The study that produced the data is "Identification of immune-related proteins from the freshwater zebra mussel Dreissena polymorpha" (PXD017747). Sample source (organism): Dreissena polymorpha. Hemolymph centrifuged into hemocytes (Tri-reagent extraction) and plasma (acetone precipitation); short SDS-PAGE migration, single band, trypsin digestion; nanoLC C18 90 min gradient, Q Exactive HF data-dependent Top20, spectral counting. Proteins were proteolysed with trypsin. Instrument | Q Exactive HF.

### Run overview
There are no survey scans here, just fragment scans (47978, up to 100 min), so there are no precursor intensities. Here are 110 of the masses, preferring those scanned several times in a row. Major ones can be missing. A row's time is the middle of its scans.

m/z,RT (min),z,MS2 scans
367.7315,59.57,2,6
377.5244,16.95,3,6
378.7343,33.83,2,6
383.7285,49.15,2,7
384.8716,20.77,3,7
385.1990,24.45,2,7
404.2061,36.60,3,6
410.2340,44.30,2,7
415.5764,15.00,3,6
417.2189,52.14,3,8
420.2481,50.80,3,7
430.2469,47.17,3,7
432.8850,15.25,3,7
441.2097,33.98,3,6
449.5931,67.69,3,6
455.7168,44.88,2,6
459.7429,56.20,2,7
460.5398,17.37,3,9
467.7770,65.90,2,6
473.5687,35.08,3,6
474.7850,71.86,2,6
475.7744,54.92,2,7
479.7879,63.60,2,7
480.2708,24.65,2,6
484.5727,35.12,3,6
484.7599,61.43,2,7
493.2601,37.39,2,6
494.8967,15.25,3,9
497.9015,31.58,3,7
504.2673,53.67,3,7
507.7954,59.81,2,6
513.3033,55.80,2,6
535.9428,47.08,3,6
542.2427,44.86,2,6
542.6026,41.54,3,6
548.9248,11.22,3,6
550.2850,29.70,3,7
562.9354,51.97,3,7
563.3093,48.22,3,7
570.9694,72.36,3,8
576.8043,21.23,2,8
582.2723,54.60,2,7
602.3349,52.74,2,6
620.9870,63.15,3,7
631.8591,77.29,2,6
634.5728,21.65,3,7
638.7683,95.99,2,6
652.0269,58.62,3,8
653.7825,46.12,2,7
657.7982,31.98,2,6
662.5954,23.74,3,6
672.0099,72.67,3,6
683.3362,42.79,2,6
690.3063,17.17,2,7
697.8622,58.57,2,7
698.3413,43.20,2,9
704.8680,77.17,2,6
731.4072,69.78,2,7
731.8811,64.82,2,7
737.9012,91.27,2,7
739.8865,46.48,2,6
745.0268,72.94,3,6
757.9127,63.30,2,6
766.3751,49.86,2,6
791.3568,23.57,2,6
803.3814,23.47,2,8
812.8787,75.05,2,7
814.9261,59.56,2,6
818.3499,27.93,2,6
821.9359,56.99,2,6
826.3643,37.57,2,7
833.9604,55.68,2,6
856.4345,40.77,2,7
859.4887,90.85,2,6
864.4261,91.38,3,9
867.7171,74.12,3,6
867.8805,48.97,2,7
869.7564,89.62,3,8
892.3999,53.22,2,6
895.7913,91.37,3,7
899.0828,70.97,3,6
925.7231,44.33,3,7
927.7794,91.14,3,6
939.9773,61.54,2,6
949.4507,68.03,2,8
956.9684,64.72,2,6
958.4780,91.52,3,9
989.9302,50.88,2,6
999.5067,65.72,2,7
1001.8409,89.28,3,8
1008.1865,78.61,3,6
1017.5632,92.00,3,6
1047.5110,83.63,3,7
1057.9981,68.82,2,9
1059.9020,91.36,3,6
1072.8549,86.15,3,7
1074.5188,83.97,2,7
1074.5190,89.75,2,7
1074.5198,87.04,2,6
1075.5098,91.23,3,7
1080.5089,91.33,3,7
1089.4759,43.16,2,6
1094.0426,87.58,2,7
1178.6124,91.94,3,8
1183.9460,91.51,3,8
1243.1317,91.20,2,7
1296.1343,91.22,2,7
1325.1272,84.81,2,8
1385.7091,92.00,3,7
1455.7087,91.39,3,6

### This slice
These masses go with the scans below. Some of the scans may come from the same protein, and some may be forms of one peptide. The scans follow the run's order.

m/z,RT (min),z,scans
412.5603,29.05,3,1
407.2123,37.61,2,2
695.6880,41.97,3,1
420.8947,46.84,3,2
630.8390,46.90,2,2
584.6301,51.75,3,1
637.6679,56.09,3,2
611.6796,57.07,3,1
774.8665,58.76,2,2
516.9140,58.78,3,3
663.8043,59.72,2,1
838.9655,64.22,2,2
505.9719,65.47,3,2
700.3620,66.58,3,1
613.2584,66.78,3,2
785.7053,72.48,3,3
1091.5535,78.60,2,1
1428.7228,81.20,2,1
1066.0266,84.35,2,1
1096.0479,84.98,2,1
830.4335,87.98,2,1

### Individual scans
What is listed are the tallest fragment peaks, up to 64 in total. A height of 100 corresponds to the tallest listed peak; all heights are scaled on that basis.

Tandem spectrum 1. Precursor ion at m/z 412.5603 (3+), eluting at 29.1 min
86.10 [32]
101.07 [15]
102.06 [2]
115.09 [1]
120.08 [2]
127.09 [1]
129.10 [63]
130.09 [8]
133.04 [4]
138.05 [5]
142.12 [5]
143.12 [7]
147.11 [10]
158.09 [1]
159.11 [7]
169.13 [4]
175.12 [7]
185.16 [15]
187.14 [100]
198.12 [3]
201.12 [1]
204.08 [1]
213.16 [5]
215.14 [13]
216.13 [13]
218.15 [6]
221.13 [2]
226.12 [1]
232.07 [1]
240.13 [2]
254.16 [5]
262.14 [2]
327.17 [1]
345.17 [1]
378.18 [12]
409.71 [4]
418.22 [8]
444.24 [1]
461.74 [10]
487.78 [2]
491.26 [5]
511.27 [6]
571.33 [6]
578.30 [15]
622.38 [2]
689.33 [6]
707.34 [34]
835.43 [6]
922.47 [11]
Candidate peptides: {"TLVSKESLC[Carbamidomethyl]AK": "99%"}
Fragment matches: a(2) (187.14); y(1)-H2O (129.10); y(6) (707.34); immonium L/I (86.10); internal-LV-CO (185.16); y(5) (578.30); internal-SK (216.13); b(2) (215.14); y(3) (378.18); y(8) (922.47); y(8)++ (461.74); y(1) (147.11); y(1)-NH3 (130.09); y(7)++ (418.22); y(7) (835.43); y(9)++ (511.27); y(2) (218.15); y(6)-H2O (689.33); internal-LV (213.16); y(4) (491.26); immonium C(cam) (133.04); y(7)-NH3++ (409.71); internal-SK-H2O (198.12); immonium E (102.06); internal-C[Carbamidomethyl]A (232.07); y(2)-NH3 (201.12); internal-C[Carbamidomethyl]A-CO (204.08)

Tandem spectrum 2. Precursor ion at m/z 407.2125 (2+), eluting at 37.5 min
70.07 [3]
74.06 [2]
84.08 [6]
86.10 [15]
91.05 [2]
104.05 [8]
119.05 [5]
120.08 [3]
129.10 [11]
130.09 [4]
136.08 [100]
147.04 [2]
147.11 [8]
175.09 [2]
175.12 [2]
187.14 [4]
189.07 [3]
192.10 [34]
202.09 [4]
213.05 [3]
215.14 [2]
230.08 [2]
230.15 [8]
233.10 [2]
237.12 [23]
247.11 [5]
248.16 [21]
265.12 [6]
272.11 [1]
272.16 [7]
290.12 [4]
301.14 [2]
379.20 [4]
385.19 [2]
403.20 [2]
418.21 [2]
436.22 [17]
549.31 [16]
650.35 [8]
Candidate peptides: {"YTLGMTK": "99%"}
Fragment matches: immonium Y (136.08); a(2) (237.12); y(2) (248.16); y(4) (436.22); y(5) (549.31); immonium L/I (86.10); y(1)-H2O (129.10); immonium M (104.05); y(1) (147.11); y(2)-H2O (230.15); y(6) (650.35); internal-TLG (272.16); immonium K-NH3 (84.08); b(2) (265.12); b(2)-H2O (247.11); internal-TL-CO (187.14); y(1)-NH3 (130.09); y(3) (379.20); internal-GMT (290.12); internal-GM (189.07); internal-TL (215.14); immonium T (74.06); internal-TLGM (403.20); y(4)-H2O (418.21); internal-MT (233.10); internal-GMT-H2O (272.11)

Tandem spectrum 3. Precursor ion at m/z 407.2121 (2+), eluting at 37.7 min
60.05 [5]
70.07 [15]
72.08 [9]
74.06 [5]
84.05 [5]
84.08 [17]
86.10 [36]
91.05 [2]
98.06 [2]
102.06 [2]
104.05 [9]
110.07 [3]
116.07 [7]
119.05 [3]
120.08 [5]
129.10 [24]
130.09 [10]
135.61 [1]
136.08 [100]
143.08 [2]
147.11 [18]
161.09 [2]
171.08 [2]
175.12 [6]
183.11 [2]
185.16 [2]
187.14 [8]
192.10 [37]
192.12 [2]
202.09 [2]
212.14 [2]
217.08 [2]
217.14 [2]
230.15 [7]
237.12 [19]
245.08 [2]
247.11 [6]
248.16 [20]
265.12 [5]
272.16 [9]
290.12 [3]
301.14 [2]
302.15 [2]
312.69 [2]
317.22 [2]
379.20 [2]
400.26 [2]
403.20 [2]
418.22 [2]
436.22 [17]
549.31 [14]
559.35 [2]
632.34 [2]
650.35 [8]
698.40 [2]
The same precursor as scan 2 and at about the same time. Shared peaks include scan 2's b(2), y(1), y(2), y(3), y(4), y(5) and y(6).
Candidate peptides: {"YTLGMTK": "99%"}
Fragment matches: immonium Y (136.08); immonium L/I (86.10); y(1)-H2O (129.10); y(2) (248.16); a(2) (237.12); y(1) (147.11); immonium K-NH3 (84.08); y(4) (436.22); y(5) (549.31); y(1)-NH3 (130.09); immonium M (104.05); internal-TLG (272.16); y(6) (650.35); y(2)-H2O (230.15); b(2)-H2O (247.11); b(2) (265.12); immonium T (74.06); internal-GMT (290.12); y(3) (379.20); internal-LGM (302.15); internal-TLGM (403.20); y(4)-H2O (418.22); y(6)-H2O (632.34)

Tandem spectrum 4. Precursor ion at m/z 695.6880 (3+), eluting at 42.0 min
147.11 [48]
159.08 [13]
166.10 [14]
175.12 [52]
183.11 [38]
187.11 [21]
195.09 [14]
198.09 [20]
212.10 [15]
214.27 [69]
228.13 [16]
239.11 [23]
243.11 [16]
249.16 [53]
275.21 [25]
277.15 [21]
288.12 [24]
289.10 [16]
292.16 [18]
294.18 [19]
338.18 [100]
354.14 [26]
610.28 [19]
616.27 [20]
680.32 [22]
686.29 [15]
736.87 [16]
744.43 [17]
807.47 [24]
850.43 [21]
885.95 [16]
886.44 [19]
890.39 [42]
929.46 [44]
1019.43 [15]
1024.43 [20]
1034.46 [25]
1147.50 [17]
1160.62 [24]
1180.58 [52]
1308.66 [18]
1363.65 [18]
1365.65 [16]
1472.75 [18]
Candidate peptides: {"GAVSAEVYKEEDAAQYVKK": "90%"}
Fragment matches: y(10) (1180.58); y(1) (147.11); y(16)++ (929.46); y(2) (275.21); internal-SAE (288.12); y(7) (807.47); y(14)++ (850.43); y(15)++ (885.95); b(3) (228.13)

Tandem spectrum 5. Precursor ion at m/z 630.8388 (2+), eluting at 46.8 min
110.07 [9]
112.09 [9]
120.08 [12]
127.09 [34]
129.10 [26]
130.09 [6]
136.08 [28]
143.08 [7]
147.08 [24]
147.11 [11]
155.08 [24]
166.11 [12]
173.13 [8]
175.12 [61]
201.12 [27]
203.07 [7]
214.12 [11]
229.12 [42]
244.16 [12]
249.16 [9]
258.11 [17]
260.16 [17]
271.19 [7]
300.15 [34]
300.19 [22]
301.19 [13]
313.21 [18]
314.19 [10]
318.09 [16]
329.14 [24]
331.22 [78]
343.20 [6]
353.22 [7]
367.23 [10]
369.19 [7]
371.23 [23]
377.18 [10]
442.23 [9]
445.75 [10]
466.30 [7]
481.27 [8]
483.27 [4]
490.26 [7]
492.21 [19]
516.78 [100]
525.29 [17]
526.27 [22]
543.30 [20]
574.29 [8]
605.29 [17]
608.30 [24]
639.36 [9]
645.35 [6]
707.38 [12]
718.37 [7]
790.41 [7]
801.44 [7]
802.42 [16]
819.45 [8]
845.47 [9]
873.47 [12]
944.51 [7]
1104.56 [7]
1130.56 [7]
Candidate peptides: {"IDAAAYIPDRR": "99%"}
Fragment matches: y(9)++ (516.78); y(2) (331.22); y(1) (175.12); b(2) (229.12); b(3) (300.15); immonium Y (136.08); a(2) (201.12); internal-DAAA (329.14); y(4)-NH3 (526.27); y(4) (543.30); y(2)-H2O (313.21); y(4)-H2O (525.29); internal-DAA (258.11); b(6) (605.29); y(6)-NH3 (802.42); internal-AAA (214.12); internal-AAAY (377.18); y(2)-NH3 (314.19); y(7)++ (445.75); immonium R-NH3 (112.09); b(5) (442.23); y(5)-NH3 (639.36); y(10)++ (574.29); y(6) (819.45); y(8)++ (481.27); y(6)-H2O (801.44); b(7) (718.37); y(10)-NH3 (1130.56); internal-PDR (369.19); internal-AA (143.08)

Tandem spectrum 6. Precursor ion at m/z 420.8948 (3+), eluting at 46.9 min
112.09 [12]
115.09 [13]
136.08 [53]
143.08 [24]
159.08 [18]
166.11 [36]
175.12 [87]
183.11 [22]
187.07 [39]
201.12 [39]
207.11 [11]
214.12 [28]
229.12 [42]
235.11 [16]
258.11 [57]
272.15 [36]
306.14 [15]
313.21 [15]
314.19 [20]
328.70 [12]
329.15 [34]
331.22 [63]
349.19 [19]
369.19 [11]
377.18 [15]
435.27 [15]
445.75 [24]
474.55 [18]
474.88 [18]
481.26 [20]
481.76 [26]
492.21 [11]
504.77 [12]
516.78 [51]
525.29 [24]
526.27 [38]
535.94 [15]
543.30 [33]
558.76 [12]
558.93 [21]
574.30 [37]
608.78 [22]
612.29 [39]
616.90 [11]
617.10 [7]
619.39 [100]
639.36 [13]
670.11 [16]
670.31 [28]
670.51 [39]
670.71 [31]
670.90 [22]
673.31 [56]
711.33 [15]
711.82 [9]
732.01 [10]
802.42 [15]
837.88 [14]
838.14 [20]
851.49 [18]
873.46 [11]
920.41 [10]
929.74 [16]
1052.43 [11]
The same neutral mass as scan 5, in a different charge state and at about the same time. Recurring here: scan 5's b(2), y(1), y(2), y(4), y(7)++, y(8)++, y(9)++ and y(10)++.
Candidate peptides: {"IDAAAYIPDRR": "99%"}
Fragment matches: y(1) (175.12); y(2) (331.22); internal-DAA (258.11); immonium Y (136.08); y(9)++ (516.78); b(2) (229.12); a(2) (201.12); y(4)-NH3 (526.27); y(10)++ (574.30); y(4)++ (272.15); y(2)++ (166.11); internal-DAAA (329.15); y(4) (543.30); internal-AAA (214.12); y(4)-H2O (525.29); y(7)++ (445.75); y(2)-NH3 (314.19); y(8)++ (481.26); y(2)-H2O (313.21); internal-AAAY (377.18); y(6)-NH3 (802.42); internal-AAY (306.14); y(5)-NH3 (639.36); immonium R-NH3 (112.09); y(5)++ (328.70); y(7)-NH3 (873.46); internal-PDR (369.19)

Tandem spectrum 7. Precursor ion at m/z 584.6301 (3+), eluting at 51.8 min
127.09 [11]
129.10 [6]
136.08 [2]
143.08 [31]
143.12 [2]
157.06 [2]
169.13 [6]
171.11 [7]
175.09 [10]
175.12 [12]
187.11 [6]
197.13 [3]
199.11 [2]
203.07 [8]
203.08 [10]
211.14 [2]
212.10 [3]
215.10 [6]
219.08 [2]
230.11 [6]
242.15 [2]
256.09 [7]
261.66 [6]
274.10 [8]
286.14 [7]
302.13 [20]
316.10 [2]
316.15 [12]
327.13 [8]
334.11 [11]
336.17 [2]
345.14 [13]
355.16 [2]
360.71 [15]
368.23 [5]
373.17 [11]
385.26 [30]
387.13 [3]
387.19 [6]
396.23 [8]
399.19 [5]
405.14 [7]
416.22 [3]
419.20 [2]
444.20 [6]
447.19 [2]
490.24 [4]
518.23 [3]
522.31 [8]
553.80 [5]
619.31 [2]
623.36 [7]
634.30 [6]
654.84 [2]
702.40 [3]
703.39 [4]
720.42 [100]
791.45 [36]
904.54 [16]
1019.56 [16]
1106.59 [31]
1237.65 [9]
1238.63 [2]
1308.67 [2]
Candidate peptides: {"AASDVAMSDLAPTHPIR": "99%"}
Fragment matches: y(6) (720.42); y(7) (791.45); b(2) (143.08); y(10) (1106.59); y(3) (385.26); internal-SDV (302.13); y(8) (904.54); y(9) (1019.56); y(6)++ (360.71); b(4) (345.14); internal-SDL (316.15); y(1) (175.12); internal-ASDV (373.17); internal-MSD (334.11); internal-AM-CO (175.09); internal-AM (203.08); internal-ASD (274.10); b(4)-H2O (327.13); y(7)++ (396.23); y(4) (522.31); internal-SD (203.07); y(5) (623.36); internal-AMSD (405.14); internal-ASD-H2O (256.09); internal-VA (171.11); internal-DVA (286.14); internal-DV (215.10); internal-SDLA (387.19); b(3) (230.11); b(5) (444.20); y(4)++ (261.66); internal-DV-CO (187.11); y(10)++ (553.80); y(3)-NH3 (368.23); y(6)-NH3 (703.39); y(6)-H2O (702.40); a(5) (416.22); b(3)-H2O (212.10); y(11)++ (619.31); internal-MSDL (447.19); internal-PI (211.14); y(12) (1308.67); internal-MSD-H2O (316.10); y(12)++ (654.84); internal-PT (199.11); internal-MS (219.08); internal-VA-CO (143.12); internal-PTH (336.17)

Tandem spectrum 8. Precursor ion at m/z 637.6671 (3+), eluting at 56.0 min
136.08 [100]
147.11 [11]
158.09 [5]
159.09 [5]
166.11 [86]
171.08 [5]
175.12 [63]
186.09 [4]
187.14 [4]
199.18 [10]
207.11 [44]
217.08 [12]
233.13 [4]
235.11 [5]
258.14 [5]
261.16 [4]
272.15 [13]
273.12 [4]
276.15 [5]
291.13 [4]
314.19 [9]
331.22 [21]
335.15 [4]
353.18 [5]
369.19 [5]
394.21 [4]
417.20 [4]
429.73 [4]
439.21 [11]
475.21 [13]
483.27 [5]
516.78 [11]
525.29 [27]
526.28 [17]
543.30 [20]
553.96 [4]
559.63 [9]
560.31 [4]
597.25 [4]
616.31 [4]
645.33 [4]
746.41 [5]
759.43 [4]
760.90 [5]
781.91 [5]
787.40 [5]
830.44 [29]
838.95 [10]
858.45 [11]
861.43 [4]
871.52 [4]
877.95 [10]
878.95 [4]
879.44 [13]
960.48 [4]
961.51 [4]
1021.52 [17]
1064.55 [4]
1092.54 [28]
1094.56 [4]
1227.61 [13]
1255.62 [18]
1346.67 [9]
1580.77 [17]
Relative to scan 5, the neutral mass is about 650.32 Da heavier. Recurring here: scan 5's y(1), y(2), y(4) and y(9)++. Moved by the same mass: that scan's b(2) to 879.44 (b(7) here), b(5) to 1092.54 (b(10) here), b(6) to 1255.62 (b(11) here).
Candidate peptides: {"AYPYRIDAAAYIPDRR": "99%"}
Fragment matches: immonium Y (136.08); y(2)++ (166.11); y(1) (175.12); a(2) (207.11); y(14)-NH3++ (830.44); b(10) (1092.54); y(4)-H2O (525.29); y(2) (331.22); y(4) (543.30); b(11) (1255.62); b(9) (1021.52); y(4)-NH3 (526.28); b(14) (1580.77); y(4)++ (272.15); b(7) (879.44); a(11) (1227.61); y(9)++ (516.78); y(14)++ (838.95); y(14)+++ (559.63); y(2)-NH3 (314.19); y(13)-NH3++ (781.91); b(6)-H2O (746.41); b(2) (235.11); internal-PDR (369.19); y(1)-NH3 (158.09); b(7)-H2O (861.43); a(10) (1064.55)

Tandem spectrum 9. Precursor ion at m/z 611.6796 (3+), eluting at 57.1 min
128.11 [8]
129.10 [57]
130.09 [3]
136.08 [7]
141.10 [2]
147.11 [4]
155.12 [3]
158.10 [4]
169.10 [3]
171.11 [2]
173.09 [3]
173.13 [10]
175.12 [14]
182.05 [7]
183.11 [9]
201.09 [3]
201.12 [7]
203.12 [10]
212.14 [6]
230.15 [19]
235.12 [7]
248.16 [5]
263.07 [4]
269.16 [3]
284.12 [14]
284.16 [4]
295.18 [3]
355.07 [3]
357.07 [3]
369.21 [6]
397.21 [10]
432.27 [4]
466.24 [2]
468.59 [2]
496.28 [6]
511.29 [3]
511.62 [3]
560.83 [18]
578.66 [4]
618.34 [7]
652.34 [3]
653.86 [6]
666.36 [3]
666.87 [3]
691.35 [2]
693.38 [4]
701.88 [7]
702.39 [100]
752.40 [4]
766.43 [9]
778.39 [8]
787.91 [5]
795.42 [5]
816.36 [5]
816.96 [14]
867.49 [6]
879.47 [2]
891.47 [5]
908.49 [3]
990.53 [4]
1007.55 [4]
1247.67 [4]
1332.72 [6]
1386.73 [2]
Candidate peptides: {"VTTKPADIVISFETRR": "99%"}
Fragment matches: y(12)++ (702.39); internal-TK (230.15); y(9)++ (560.83); y(14)++ (816.96); internal-PAD (284.12); y(1) (175.12); a(2) (173.13); internal-PADI (397.21); y(13)++ (766.43); b(2)-H2O (183.11); y(6)-NH3 (778.39); y(10)++ (618.34); b(2) (201.12); internal-TK-H2O (212.14); y(11)++ (653.86); y(15)++ (867.49); internal-PADIV (496.28); y(7)-NH3 (891.47); y(6) (795.42); b(3)-H2O (284.16); y(12)-H2O++ (693.38); y(3) (432.27); y(8)-NH3 (990.53); y(15)+++ (578.66); y(7) (908.49); y(13)+++ 13C (511.62); internal-PA (169.10); y(13)+++ (511.29); internal-PA-CO (141.10); y(12)-NH3 (1386.73); y(5)-NH3 (691.35)

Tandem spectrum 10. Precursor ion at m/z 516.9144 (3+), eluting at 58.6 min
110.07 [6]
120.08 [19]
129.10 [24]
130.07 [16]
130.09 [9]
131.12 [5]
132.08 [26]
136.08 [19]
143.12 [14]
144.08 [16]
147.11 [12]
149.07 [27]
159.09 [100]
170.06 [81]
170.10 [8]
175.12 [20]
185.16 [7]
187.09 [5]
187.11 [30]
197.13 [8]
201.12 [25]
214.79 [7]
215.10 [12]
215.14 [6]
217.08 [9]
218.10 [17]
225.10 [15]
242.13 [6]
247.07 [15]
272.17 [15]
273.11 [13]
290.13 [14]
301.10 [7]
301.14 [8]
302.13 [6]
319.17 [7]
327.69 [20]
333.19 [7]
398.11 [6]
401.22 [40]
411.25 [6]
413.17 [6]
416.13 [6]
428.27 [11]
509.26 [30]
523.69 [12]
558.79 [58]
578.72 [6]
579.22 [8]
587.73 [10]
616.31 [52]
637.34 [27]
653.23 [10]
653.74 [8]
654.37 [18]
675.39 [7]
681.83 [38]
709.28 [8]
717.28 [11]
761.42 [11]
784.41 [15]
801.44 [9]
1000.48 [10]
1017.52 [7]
Candidate peptides: {"WMDVSEFPERPR": "99%"}
Fragment matches: immonium W (159.09); y(9)++ (558.79); y(10)++ (616.31); y(6)++ (401.22); y(11)++ (681.83); internal-VS (187.11); y(8)++ (509.26); y(5)-NH3 (637.34); y(1) (175.12); y(5)++ (327.69); immonium F (120.08); y(5) (654.37); y(6)-NH3 (784.41); y(2) (272.17); internal-MD (247.07); a(2) (290.13); internal-DV (215.10); y(3) (428.27); internal-SE (217.08); y(6) (801.44); y(5)-NH3++ (319.17); y(8) (1017.52); internal-DVS (302.13); y(3)-NH3 (411.25)

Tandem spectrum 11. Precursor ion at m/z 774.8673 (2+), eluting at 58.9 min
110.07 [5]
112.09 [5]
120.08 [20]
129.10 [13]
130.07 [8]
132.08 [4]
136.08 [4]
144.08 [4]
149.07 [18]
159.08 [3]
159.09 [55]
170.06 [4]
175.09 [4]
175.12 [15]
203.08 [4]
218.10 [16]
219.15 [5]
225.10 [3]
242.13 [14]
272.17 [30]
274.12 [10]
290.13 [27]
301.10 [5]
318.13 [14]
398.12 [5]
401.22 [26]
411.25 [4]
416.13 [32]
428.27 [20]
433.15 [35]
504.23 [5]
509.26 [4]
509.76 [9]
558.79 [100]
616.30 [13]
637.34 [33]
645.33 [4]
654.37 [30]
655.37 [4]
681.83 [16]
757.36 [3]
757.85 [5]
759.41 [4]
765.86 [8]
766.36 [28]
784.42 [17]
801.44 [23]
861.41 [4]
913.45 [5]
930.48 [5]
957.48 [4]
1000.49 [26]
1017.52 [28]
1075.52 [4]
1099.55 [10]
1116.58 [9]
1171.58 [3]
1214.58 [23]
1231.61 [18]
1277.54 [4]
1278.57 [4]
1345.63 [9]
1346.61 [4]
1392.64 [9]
The same neutral mass as scan 10, in a different charge state and at about the same time. The peaks in common include that scan's y(5), y(6), y(6)++, y(8), y(8)++, y(9)++, y(10)++ and y(11)++.
Candidate peptides: {"WMDVSEFPERPR": "99%"}
Fragment matches: y(9)++ (558.79); immonium W (159.09); b(3) (433.15); y(5)-NH3 (637.34); y(2) (272.17); y(5) (654.37); precursor-NH3++ (766.36); y(8) (1017.52); a(2) (290.13); y(6)++ (401.22); y(8)-NH3 (1000.49); y(10)-NH3 (1214.58); y(6) (801.44); y(3) (428.27); immonium F (120.08); y(10) (1231.61); y(6)-NH3 (784.42); y(11)++ (681.83); y(1) (175.12); b(2) (318.13); y(10)++ (616.30); y(9)-NH3 (1099.55); y(9) (1116.58); y(11)-NH3 (1345.63); precursor-H2O++ (765.86); y(7)-NH3 (913.45); immonium R-NH3 (112.09); y(7) (930.48); y(8)++ (509.26); y(3)-NH3 (411.25); b(10) (1277.54)

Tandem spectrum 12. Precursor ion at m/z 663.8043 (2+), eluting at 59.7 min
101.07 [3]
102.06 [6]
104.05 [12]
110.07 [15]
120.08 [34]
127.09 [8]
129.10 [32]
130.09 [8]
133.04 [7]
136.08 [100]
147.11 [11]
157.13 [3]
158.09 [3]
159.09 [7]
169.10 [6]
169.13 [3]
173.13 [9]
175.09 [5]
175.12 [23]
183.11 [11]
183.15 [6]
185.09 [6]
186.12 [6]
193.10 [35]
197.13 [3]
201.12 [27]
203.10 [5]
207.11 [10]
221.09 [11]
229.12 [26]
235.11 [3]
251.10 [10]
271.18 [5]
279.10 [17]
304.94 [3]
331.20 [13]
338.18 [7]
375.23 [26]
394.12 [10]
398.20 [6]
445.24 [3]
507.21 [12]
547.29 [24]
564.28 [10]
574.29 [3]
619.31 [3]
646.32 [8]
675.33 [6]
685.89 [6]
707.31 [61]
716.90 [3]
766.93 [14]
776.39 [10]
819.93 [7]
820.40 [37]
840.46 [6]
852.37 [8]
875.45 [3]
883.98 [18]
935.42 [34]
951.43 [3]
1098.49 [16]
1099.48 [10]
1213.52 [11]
Candidate peptides: {"LDYDIC[Carbamidomethyl]GDSLR": "99%"}
Fragment matches: immonium Y (136.08); y(6) (707.31); y(7) (820.40); y(8) (935.42); a(2) (201.12); b(2) (229.12); y(3) (375.23); y(5) (547.29); y(1) (175.12); internal-DY (279.10); y(9) (1098.49); b(4) (507.21); y(10) (1213.52); internal-DYD (394.12); internal-DY-CO (251.10); immonium C(cam) (133.04); y(2)-NH3 (271.18); y(1)-NH3 (158.09)

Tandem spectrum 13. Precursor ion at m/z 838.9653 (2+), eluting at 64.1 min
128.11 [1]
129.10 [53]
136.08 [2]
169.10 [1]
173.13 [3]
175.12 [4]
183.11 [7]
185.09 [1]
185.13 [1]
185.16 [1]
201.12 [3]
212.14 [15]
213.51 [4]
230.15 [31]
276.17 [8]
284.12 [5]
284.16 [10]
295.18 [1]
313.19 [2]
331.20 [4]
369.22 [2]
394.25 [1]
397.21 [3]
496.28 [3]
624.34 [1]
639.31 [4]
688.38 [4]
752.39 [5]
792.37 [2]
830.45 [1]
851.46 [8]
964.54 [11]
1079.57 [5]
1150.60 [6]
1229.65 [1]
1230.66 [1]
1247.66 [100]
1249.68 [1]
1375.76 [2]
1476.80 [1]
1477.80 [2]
Relative to scan 9, the neutral mass is about 156.10 Da lighter. Shared peaks include scan 9's b(2) and y(1). Shifted by that mass, divided by the ion's charge: scan 9's y(3) to 276.17 (y(2) here), y(6) to 639.31 (y(5) here), y(7) to 752.39 (y(6) here), y(12)++ to 624.34 (y(11)++ here), y(13)++ to 688.38 (y(12)++ here).
Candidate peptides: {"VTTKPADIVISFETR": "99%"}
Fragment matches: y(11) (1247.66); internal-TK (230.15); internal-TK-H2O (212.14); y(8) (964.54); b(3)-H2O (284.16); y(2) (276.17); y(7) (851.46); b(2)-H2O (183.11); y(10) (1150.60); y(9) (1079.57); y(6) (752.39); internal-PAD (284.12); y(12)++ (688.38); y(5) (639.31); y(1) (175.12); internal-TTK (331.20); internal-PADIV (496.28); internal-PADI (397.21); b(2) (201.12); a(2) (173.13); internal-TTK-H2O (313.19); y(12) (1375.76); y(11)++ (624.34); precursor-NH3++ (830.45); y(11)-H2O 13C (1230.66); y(11)-H2O (1229.65); internal-PA (169.10); y(13) (1476.80)

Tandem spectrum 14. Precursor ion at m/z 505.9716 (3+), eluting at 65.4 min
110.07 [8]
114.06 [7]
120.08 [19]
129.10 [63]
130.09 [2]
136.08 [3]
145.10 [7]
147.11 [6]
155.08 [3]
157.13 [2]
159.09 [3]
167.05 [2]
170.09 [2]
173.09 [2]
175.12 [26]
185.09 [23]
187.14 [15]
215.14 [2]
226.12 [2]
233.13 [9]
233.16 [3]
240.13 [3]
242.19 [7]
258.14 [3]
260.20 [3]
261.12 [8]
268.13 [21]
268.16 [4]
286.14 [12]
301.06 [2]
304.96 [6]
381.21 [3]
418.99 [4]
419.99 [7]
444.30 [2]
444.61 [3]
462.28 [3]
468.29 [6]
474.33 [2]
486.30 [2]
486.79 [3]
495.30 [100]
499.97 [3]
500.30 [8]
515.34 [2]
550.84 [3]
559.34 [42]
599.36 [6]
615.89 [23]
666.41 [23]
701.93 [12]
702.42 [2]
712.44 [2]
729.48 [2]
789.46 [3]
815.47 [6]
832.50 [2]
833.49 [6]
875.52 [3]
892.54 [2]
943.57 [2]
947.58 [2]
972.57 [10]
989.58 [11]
Candidate peptides: {"[Acetyl]-AATLKPYLTAIRR": "99%"}
Fragment matches: y(8)++ (495.30); y(9)++ (559.34); y(1) (175.12); y(11)++ (666.41); y(10)++ (615.89); b(2) (185.09); b(3)-H2O (268.13); internal-TL-CO (187.14); b(3) (286.14); y(12)++ (701.93); y(8) (989.58); y(8)-NH3 (972.57); internal-PY-CO (233.13); precursor-NH3+++ (500.30); internal-PY (261.12); internal-AT-CO (145.10); internal-LK (242.19); b(1) (114.06); y(12)+++ (468.29); y(5)-NH3 (599.36); y(9)-NH3++ (550.84); y(8)-NH3++ (486.79); b(4)-H2O (381.21); internal-AT-H2O (155.08); precursor-H2O+++ (499.97); immonium Y (136.08); y(11)+++ (444.61); a(3) (258.14); y(4) (515.34); y(7) (892.54); y(3) (444.30); y(6)-NH3 (712.44); y(6) (729.48); internal-TL (215.14); internal-AT (173.09)

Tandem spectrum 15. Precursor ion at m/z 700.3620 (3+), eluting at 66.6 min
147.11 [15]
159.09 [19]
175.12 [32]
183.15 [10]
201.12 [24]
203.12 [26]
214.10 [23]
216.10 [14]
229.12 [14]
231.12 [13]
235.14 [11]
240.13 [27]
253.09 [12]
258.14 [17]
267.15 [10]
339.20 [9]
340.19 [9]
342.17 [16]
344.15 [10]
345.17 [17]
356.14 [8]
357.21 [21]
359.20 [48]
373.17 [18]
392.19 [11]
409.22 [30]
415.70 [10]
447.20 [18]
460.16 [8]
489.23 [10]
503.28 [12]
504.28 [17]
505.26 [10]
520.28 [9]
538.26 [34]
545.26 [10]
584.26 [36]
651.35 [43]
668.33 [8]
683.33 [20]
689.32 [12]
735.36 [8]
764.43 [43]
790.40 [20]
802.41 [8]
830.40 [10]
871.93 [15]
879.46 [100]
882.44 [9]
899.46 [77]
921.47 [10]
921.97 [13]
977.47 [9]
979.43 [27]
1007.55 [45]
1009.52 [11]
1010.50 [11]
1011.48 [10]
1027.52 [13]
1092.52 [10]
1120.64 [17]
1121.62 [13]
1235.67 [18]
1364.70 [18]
Candidate peptides: {"KEVYSQEDIKDLIEYAR": "99%"}
Fragment matches: y(7) (879.46); y(8) (1007.55); y(6) (764.43); y(5) (651.35); y(4) (538.26); y(1) (175.12); y(3) (409.22); b(8) (979.43); b(2)-H2O (240.13); internal-EV-CO (201.12); b(3) (357.21); y(13)++ (790.40); y(10) (1235.67); y(11) (1364.70); y(9) (1120.64); b(2) (258.14); y(8)++ (504.28); y(14)++ (871.93); internal-EV (229.12); internal-SQ (216.10); y(15)++ 13C (921.97); y(3)-NH3 (392.19); b(9) (1092.52); y(15)++ (921.47); b(3)-NH3 (340.19); b(4) (520.28); y(16)-NH3++ (977.47); b(3)-H2O (339.20); b(11)++ (668.33); b(6) (735.36); internal-SQED (460.16)
Likely co-fragmented peptide: WWQPLSQDPSR (2+), giving y(3) (359.20); y(6) (689.32); y(7) (802.41); y(8) (899.46); y(9) (1027.52)

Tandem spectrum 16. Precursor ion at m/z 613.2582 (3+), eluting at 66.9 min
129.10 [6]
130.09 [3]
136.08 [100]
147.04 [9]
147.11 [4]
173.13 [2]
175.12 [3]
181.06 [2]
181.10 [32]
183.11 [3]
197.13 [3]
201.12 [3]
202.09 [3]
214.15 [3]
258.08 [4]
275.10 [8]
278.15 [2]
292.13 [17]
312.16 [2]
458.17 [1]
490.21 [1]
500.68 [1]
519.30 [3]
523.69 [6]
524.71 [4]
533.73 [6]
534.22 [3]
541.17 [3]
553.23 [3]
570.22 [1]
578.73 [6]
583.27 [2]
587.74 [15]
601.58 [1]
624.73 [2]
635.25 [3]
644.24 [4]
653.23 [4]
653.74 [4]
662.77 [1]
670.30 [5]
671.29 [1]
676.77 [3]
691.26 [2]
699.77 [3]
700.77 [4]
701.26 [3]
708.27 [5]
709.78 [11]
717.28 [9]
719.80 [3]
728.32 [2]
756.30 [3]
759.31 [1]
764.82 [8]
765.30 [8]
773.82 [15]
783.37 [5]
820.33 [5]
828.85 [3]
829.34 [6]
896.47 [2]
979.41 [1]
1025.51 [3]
Candidate peptides: {"YQLGSDC[Carbamidomethyl]SC[Carbamidomethyl]PILQMK + a calcium ion in place of two protons (+37.947 Da) (site open)": "40%"}
Fragment matches: immonium Y (136.08); b(2) (292.13); y(13)++ (773.82); y(12)++ (717.28); b(2)-NH3 (275.10); y(13)-H2O++ (764.82); y(1)-H2O (129.10); y(14)-NH3++ (829.34); y(12)-H2O++ (708.27); y(1) (147.11); y(4) (519.30); y(1)-NH3 (130.09); y(14)-H2O++ (828.85); y(2) (278.15)

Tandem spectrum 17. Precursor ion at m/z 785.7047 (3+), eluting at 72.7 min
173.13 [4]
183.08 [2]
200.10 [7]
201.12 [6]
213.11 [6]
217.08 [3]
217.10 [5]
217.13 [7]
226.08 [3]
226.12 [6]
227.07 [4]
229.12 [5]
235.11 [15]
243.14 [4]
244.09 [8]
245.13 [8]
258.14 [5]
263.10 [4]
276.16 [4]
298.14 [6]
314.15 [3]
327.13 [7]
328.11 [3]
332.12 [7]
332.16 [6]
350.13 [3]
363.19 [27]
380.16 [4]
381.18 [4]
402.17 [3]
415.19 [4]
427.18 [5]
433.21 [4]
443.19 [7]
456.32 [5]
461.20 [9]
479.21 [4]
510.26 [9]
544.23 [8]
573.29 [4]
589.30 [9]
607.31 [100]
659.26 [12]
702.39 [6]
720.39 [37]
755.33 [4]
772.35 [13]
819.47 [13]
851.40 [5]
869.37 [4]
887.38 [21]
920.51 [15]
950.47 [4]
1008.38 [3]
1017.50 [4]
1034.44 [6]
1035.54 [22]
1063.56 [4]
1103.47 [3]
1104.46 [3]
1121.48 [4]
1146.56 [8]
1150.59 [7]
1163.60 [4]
Candidate peptides: {"GDNKEDIDFSAQDTVLPFSEK": "99%"}
Fragment matches: y(5) (607.31); y(6) (720.39); y(3) (363.19); y(9) (1035.54); b(8) (887.38); y(8) (920.51); internal-FS (235.11); y(7) (819.47); b(7) (772.35); b(6) (659.26); internal-PFSE (461.20); y(4) (510.26); y(5)-H2O (589.30); internal-QD (244.09); internal-PF (245.13); y(10)-NH3 (1146.56); b(5) (544.23); internal-AQ (200.10); internal-PF-CO (217.13); internal-DFS-H2O (332.12); internal-PFS (332.16); internal-TV (201.12); y(6)-H2O (702.39); b(9) (1034.44); y(2)-H2O (258.14); internal-FS-H2O (217.10); internal-DI (229.12); y(10) (1163.60); y(10)-H2O++ (573.29); b(8)-H2O (869.37); b(7)-NH3 (755.33); y(2) (276.16); b(10) (1121.48); b(4) (415.19); internal-DF (263.10); internal-TV-CO (173.13); internal-NK (243.14); b(10)-NH3 (1104.46); internal-DFS (350.13); b(10)-H2O (1103.47); internal-PFS-H2O (314.15)

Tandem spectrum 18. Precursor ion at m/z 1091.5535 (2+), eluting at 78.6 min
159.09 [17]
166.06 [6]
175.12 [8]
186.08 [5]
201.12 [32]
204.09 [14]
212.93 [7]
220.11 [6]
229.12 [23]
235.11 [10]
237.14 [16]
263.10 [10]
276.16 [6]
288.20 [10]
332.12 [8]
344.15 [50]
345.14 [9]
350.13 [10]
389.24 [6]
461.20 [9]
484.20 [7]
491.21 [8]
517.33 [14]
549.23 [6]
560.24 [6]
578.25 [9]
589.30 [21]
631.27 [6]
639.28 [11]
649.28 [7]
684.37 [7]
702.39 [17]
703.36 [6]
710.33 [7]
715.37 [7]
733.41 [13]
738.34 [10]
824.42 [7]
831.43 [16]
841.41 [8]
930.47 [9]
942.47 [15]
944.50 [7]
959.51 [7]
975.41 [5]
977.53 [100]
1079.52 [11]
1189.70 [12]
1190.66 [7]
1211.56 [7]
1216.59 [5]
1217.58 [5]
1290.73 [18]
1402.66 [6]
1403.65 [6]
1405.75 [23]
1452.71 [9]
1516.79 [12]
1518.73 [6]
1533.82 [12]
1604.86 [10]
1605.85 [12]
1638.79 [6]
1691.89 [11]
Candidate peptides: {"DIDFSAQDTVLPFSEKLEK": "99%"}
Fragment matches: y(8) (977.53); b(3) (344.15); a(2) (201.12); y(12) (1405.75); b(2) (229.12); internal-PFSEK (589.30); y(11) (1290.73); internal-PFSEKL (702.39); y(4) (517.33); y(6) (733.41); y(13) (1533.82); y(10) (1189.70); y(13)-NH3 (1516.79); y(15) (1691.89); internal-DF (263.10); y(14) (1604.86); internal-FS (235.11); internal-DFS (350.13); internal-PFSE (461.20); b(5) (578.25); internal-QDT (345.14); b(4) (491.21); y(8)-H2O (959.51); b(6) (649.28); b(5)-H2O (560.24); b(6)-H2O (631.27); y(3) (389.24); b(14)-H2O (1518.73); y(2) (276.16); b(9)-H2O (975.41)

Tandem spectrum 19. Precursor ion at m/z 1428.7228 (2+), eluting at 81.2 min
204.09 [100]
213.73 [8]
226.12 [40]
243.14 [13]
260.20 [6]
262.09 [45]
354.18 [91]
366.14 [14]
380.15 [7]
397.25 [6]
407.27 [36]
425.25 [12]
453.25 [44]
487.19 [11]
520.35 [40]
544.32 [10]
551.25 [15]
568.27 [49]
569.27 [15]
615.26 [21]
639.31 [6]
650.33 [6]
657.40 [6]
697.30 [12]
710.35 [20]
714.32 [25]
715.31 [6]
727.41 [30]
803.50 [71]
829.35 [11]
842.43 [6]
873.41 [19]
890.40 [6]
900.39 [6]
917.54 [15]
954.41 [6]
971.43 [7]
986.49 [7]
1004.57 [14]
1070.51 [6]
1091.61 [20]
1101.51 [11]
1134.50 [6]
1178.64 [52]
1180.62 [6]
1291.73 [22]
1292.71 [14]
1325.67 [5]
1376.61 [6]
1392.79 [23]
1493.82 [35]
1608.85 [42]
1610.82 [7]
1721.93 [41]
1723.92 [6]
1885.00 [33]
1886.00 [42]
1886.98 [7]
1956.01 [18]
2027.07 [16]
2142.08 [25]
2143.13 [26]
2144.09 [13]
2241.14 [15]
Candidate peptides: {"NM[Oxidation]PQQVDAAYLDTTISSSNPSVIFIK selected as M+1": "90%"}
Fragment matches: internal-PQQ (354.18); y(7) (803.50); y(11) (1178.64); internal-PQQVD (568.27); b(2) (262.09); internal-PQQV (453.25); y(17) 13C (1886.00); y(15) (1608.85); y(16) (1721.93); internal-PQ (226.12); y(4) (520.35); y(3) (407.27); y(14) (1493.82); y(17) (1885.00); b(6) (714.32); y(20) (2142.08); y(13) (1392.79); y(12) (1291.73); b(5) (615.26); y(10) (1091.61); y(18) (1956.01); y(19) (2027.07); y(8) (917.54); y(21) (2241.14); y(9) (1004.57); b(6)-NH3 (697.30); b(4) (487.19); b(7) (829.35); internal-PSVIF (544.32); b(9) (971.43); internal-PSVI (397.25); b(10) (1134.50); internal-PQQVDA (639.31); b(6)-CH4SO (650.33); y(2) (260.20); internal-PSVIFI (657.40); b(9)-NH3 (954.41); b(8) (900.39)

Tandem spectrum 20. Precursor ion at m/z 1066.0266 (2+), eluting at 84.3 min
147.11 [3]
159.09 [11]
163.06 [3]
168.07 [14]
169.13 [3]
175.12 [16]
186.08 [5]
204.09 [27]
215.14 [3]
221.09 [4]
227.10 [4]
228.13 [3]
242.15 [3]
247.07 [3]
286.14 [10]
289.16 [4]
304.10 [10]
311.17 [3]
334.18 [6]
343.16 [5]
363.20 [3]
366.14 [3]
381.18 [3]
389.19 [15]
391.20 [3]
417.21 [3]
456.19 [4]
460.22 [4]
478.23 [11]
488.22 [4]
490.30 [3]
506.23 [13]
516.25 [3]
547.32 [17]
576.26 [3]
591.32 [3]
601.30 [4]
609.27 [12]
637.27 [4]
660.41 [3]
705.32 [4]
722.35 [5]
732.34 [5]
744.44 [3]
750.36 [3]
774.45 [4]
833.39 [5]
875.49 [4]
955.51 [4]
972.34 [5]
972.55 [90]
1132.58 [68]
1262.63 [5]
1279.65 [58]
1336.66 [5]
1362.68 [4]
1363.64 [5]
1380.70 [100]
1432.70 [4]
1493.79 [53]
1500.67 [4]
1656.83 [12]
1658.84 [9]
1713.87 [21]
Candidate peptides: unassigned
Part of the spectrum fits: MDGLGYLTFC[Carbamidomethyl]PTNLGTTLR (2+), giving y(1) (175.12); b(2) (247.07); b(3) (304.10); y(4) (490.30); y(7) (774.45); y(9) (972.55); y(10) (1132.58); y(11) (1279.65); y(12) (1380.70); y(13) (1493.79); y(14) (1656.83); y(15) (1713.87)

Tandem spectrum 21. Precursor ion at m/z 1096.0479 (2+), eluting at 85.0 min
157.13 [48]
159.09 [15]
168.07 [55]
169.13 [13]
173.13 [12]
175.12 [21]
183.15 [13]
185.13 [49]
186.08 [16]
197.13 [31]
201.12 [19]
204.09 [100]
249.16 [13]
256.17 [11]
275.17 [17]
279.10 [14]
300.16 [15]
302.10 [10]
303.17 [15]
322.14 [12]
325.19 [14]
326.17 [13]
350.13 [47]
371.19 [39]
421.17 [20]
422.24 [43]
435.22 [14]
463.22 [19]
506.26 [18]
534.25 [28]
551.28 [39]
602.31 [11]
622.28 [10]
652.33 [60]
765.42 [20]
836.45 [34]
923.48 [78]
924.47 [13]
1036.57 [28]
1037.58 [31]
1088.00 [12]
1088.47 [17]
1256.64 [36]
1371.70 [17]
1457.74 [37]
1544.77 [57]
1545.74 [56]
Candidate peptides: {"AIADYLSSNGYISALTEFQK": "99%"}
Fragment matches: y(8) (923.48); y(5) (652.33); y(14) (1544.77); b(2) (185.13); a(2) (157.13); internal-ADY (350.13); y(3) (422.24); y(4) (551.28); b(4) (371.19); y(13) (1457.74); y(11) (1256.64); y(7) (836.45); y(9) 13C (1037.58); y(9) (1036.57); b(5) (534.25); y(6) (765.42); internal-IADY (463.22); internal-LS (201.12); a(5) (506.26); y(2) (275.17); internal-IAD (300.16); internal-YISA (435.22); internal-DY (279.10); internal-LS-CO (173.13); b(3) (256.17)

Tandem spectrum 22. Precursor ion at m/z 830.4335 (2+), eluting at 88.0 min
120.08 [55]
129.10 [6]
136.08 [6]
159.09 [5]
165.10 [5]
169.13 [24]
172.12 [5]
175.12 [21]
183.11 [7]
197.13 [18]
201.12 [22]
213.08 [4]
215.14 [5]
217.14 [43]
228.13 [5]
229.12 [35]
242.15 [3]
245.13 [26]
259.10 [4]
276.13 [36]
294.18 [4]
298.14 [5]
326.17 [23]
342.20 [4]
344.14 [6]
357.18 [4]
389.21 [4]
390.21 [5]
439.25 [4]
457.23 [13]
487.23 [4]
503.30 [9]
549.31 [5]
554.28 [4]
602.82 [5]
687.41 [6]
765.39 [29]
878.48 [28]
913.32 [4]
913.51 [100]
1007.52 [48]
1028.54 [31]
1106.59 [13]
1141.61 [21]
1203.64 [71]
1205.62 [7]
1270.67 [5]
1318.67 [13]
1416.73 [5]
Candidate peptides: {"LDLDPVEISENIFR": "99%"}
Fragment matches: y(10) (1203.64); immonium F (120.08); y(8) (1007.52); b(2) (229.12); y(6) (765.39); y(7) (878.48); internal-PV-CO (169.13); internal-LDP (326.17); a(2) (201.12); y(1) (175.12); internal-PV (197.13); y(9) (1106.59); b(4) (457.23); y(11) (1318.67); internal-DLD (344.14); y(4) (549.31); internal-NI (228.13); b(5) (554.28); b(3) (342.20); internal-ENI (357.18)

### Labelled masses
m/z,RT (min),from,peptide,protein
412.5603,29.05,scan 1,TLVSKESLC[Carbamidomethyl]AK,Alpha-2-macroglobulin (A0A9D4K7I7)
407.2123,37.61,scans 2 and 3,YTLGMTK,Peptidase metallopeptidase domain-containing protein (A0A9D4CDF6)
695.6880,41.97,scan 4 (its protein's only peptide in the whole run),GAVSAEVYKEEDAAQYVKK,Cyclic nucleotide-binding domain-containing protein (A0A9D4LN96) (rests on one peptide)
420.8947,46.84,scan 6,IDAAAYIPDRR,Peptidase metallopeptidase domain-containing protein (A0A9D4CDF6)
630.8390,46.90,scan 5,IDAAAYIPDRR,Peptidase metallopeptidase domain-containing protein (A0A9D4CDF6)
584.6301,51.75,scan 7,AASDVAMSDLAPTHPIR,14-3-3 protein epsilon (A0A9D4S663)
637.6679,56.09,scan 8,AYPYRIDAAAYIPDRR,Peptidase metallopeptidase domain-containing protein (A0A9D4CDF6)
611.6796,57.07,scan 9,VTTKPADIVISFETRR,Peptidase metallopeptidase domain-containing protein (A0A9D4CDF6)
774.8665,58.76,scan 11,WMDVSEFPERPR,Peptidase metallopeptidase domain-containing protein (A0A9D4CDF6)
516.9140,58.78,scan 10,WMDVSEFPERPR,Peptidase metallopeptidase domain-containing protein (A0A9D4CDF6)
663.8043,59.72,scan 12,LDYDIC[Carbamidomethyl]GDSLR,Sushi domain-containing protein (A0A9D4RI95)
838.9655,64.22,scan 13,VTTKPADIVISFETR,Peptidase metallopeptidase domain-containing protein (A0A9D4CDF6)
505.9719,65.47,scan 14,[Acetyl]-AATLKPYLTAIRR,Actin-related protein 2/3 complex subunit 4 (A0A9D4GJS2)
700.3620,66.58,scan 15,KEVYSQEDIKDLIEYAR,Beta-hexosaminidase (A0A9D4MGN2)
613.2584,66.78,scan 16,YQLGSDC[Carbamidomethyl]SC[Carbamidomethyl]PILQMK + a calcium ion in place of two protons (+37.947 Da) (site open) (only a guess),"Alpha-2-macroglobulin (A0A9D4K7I7), if the peptide is right"
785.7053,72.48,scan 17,GDNKEDIDFSAQDTVLPFSEK,Alpha-2-macroglobulin (A0A9D4K7I7)
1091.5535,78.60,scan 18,DIDFSAQDTVLPFSEKLEK,Alpha-2-macroglobulin (A0A9D4K7I7)
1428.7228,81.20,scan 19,NM[Oxidation]PQQVDAAYLDTTISSSNPSVIFIK selected as M+1,Peptidase metallopeptidase domain-containing protein (A0A9D4CDF6)
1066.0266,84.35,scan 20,unlabelled,-
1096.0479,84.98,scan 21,AIADYLSSNGYISALTEFQK,Lissencephaly-1 homolog (A0A9D4M714)
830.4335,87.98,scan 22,LDLDPVEISENIFR,Transaldolase (A0A9D4HP54)

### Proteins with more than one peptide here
- Scans 1, 17 and 18: 3 peptides of Alpha-2-macroglobulin (DPMN_107739, A0A9D4K7I7). These scans cover residues 1722-1745 and 1749-1759 of its 1786 residues. Scan 16 may belong here too.
- Scans 2, 3, 5, 6, 8, 9, 10, 11, 13 and 19: 7 peptides of Peptidase metallopeptidase domain-containing protein (DPMN_064345, A0A9D4CDF6). These scans cover residues 120-126, 173-188, 373-388, 418-429 and 475-500 of its 533 residues.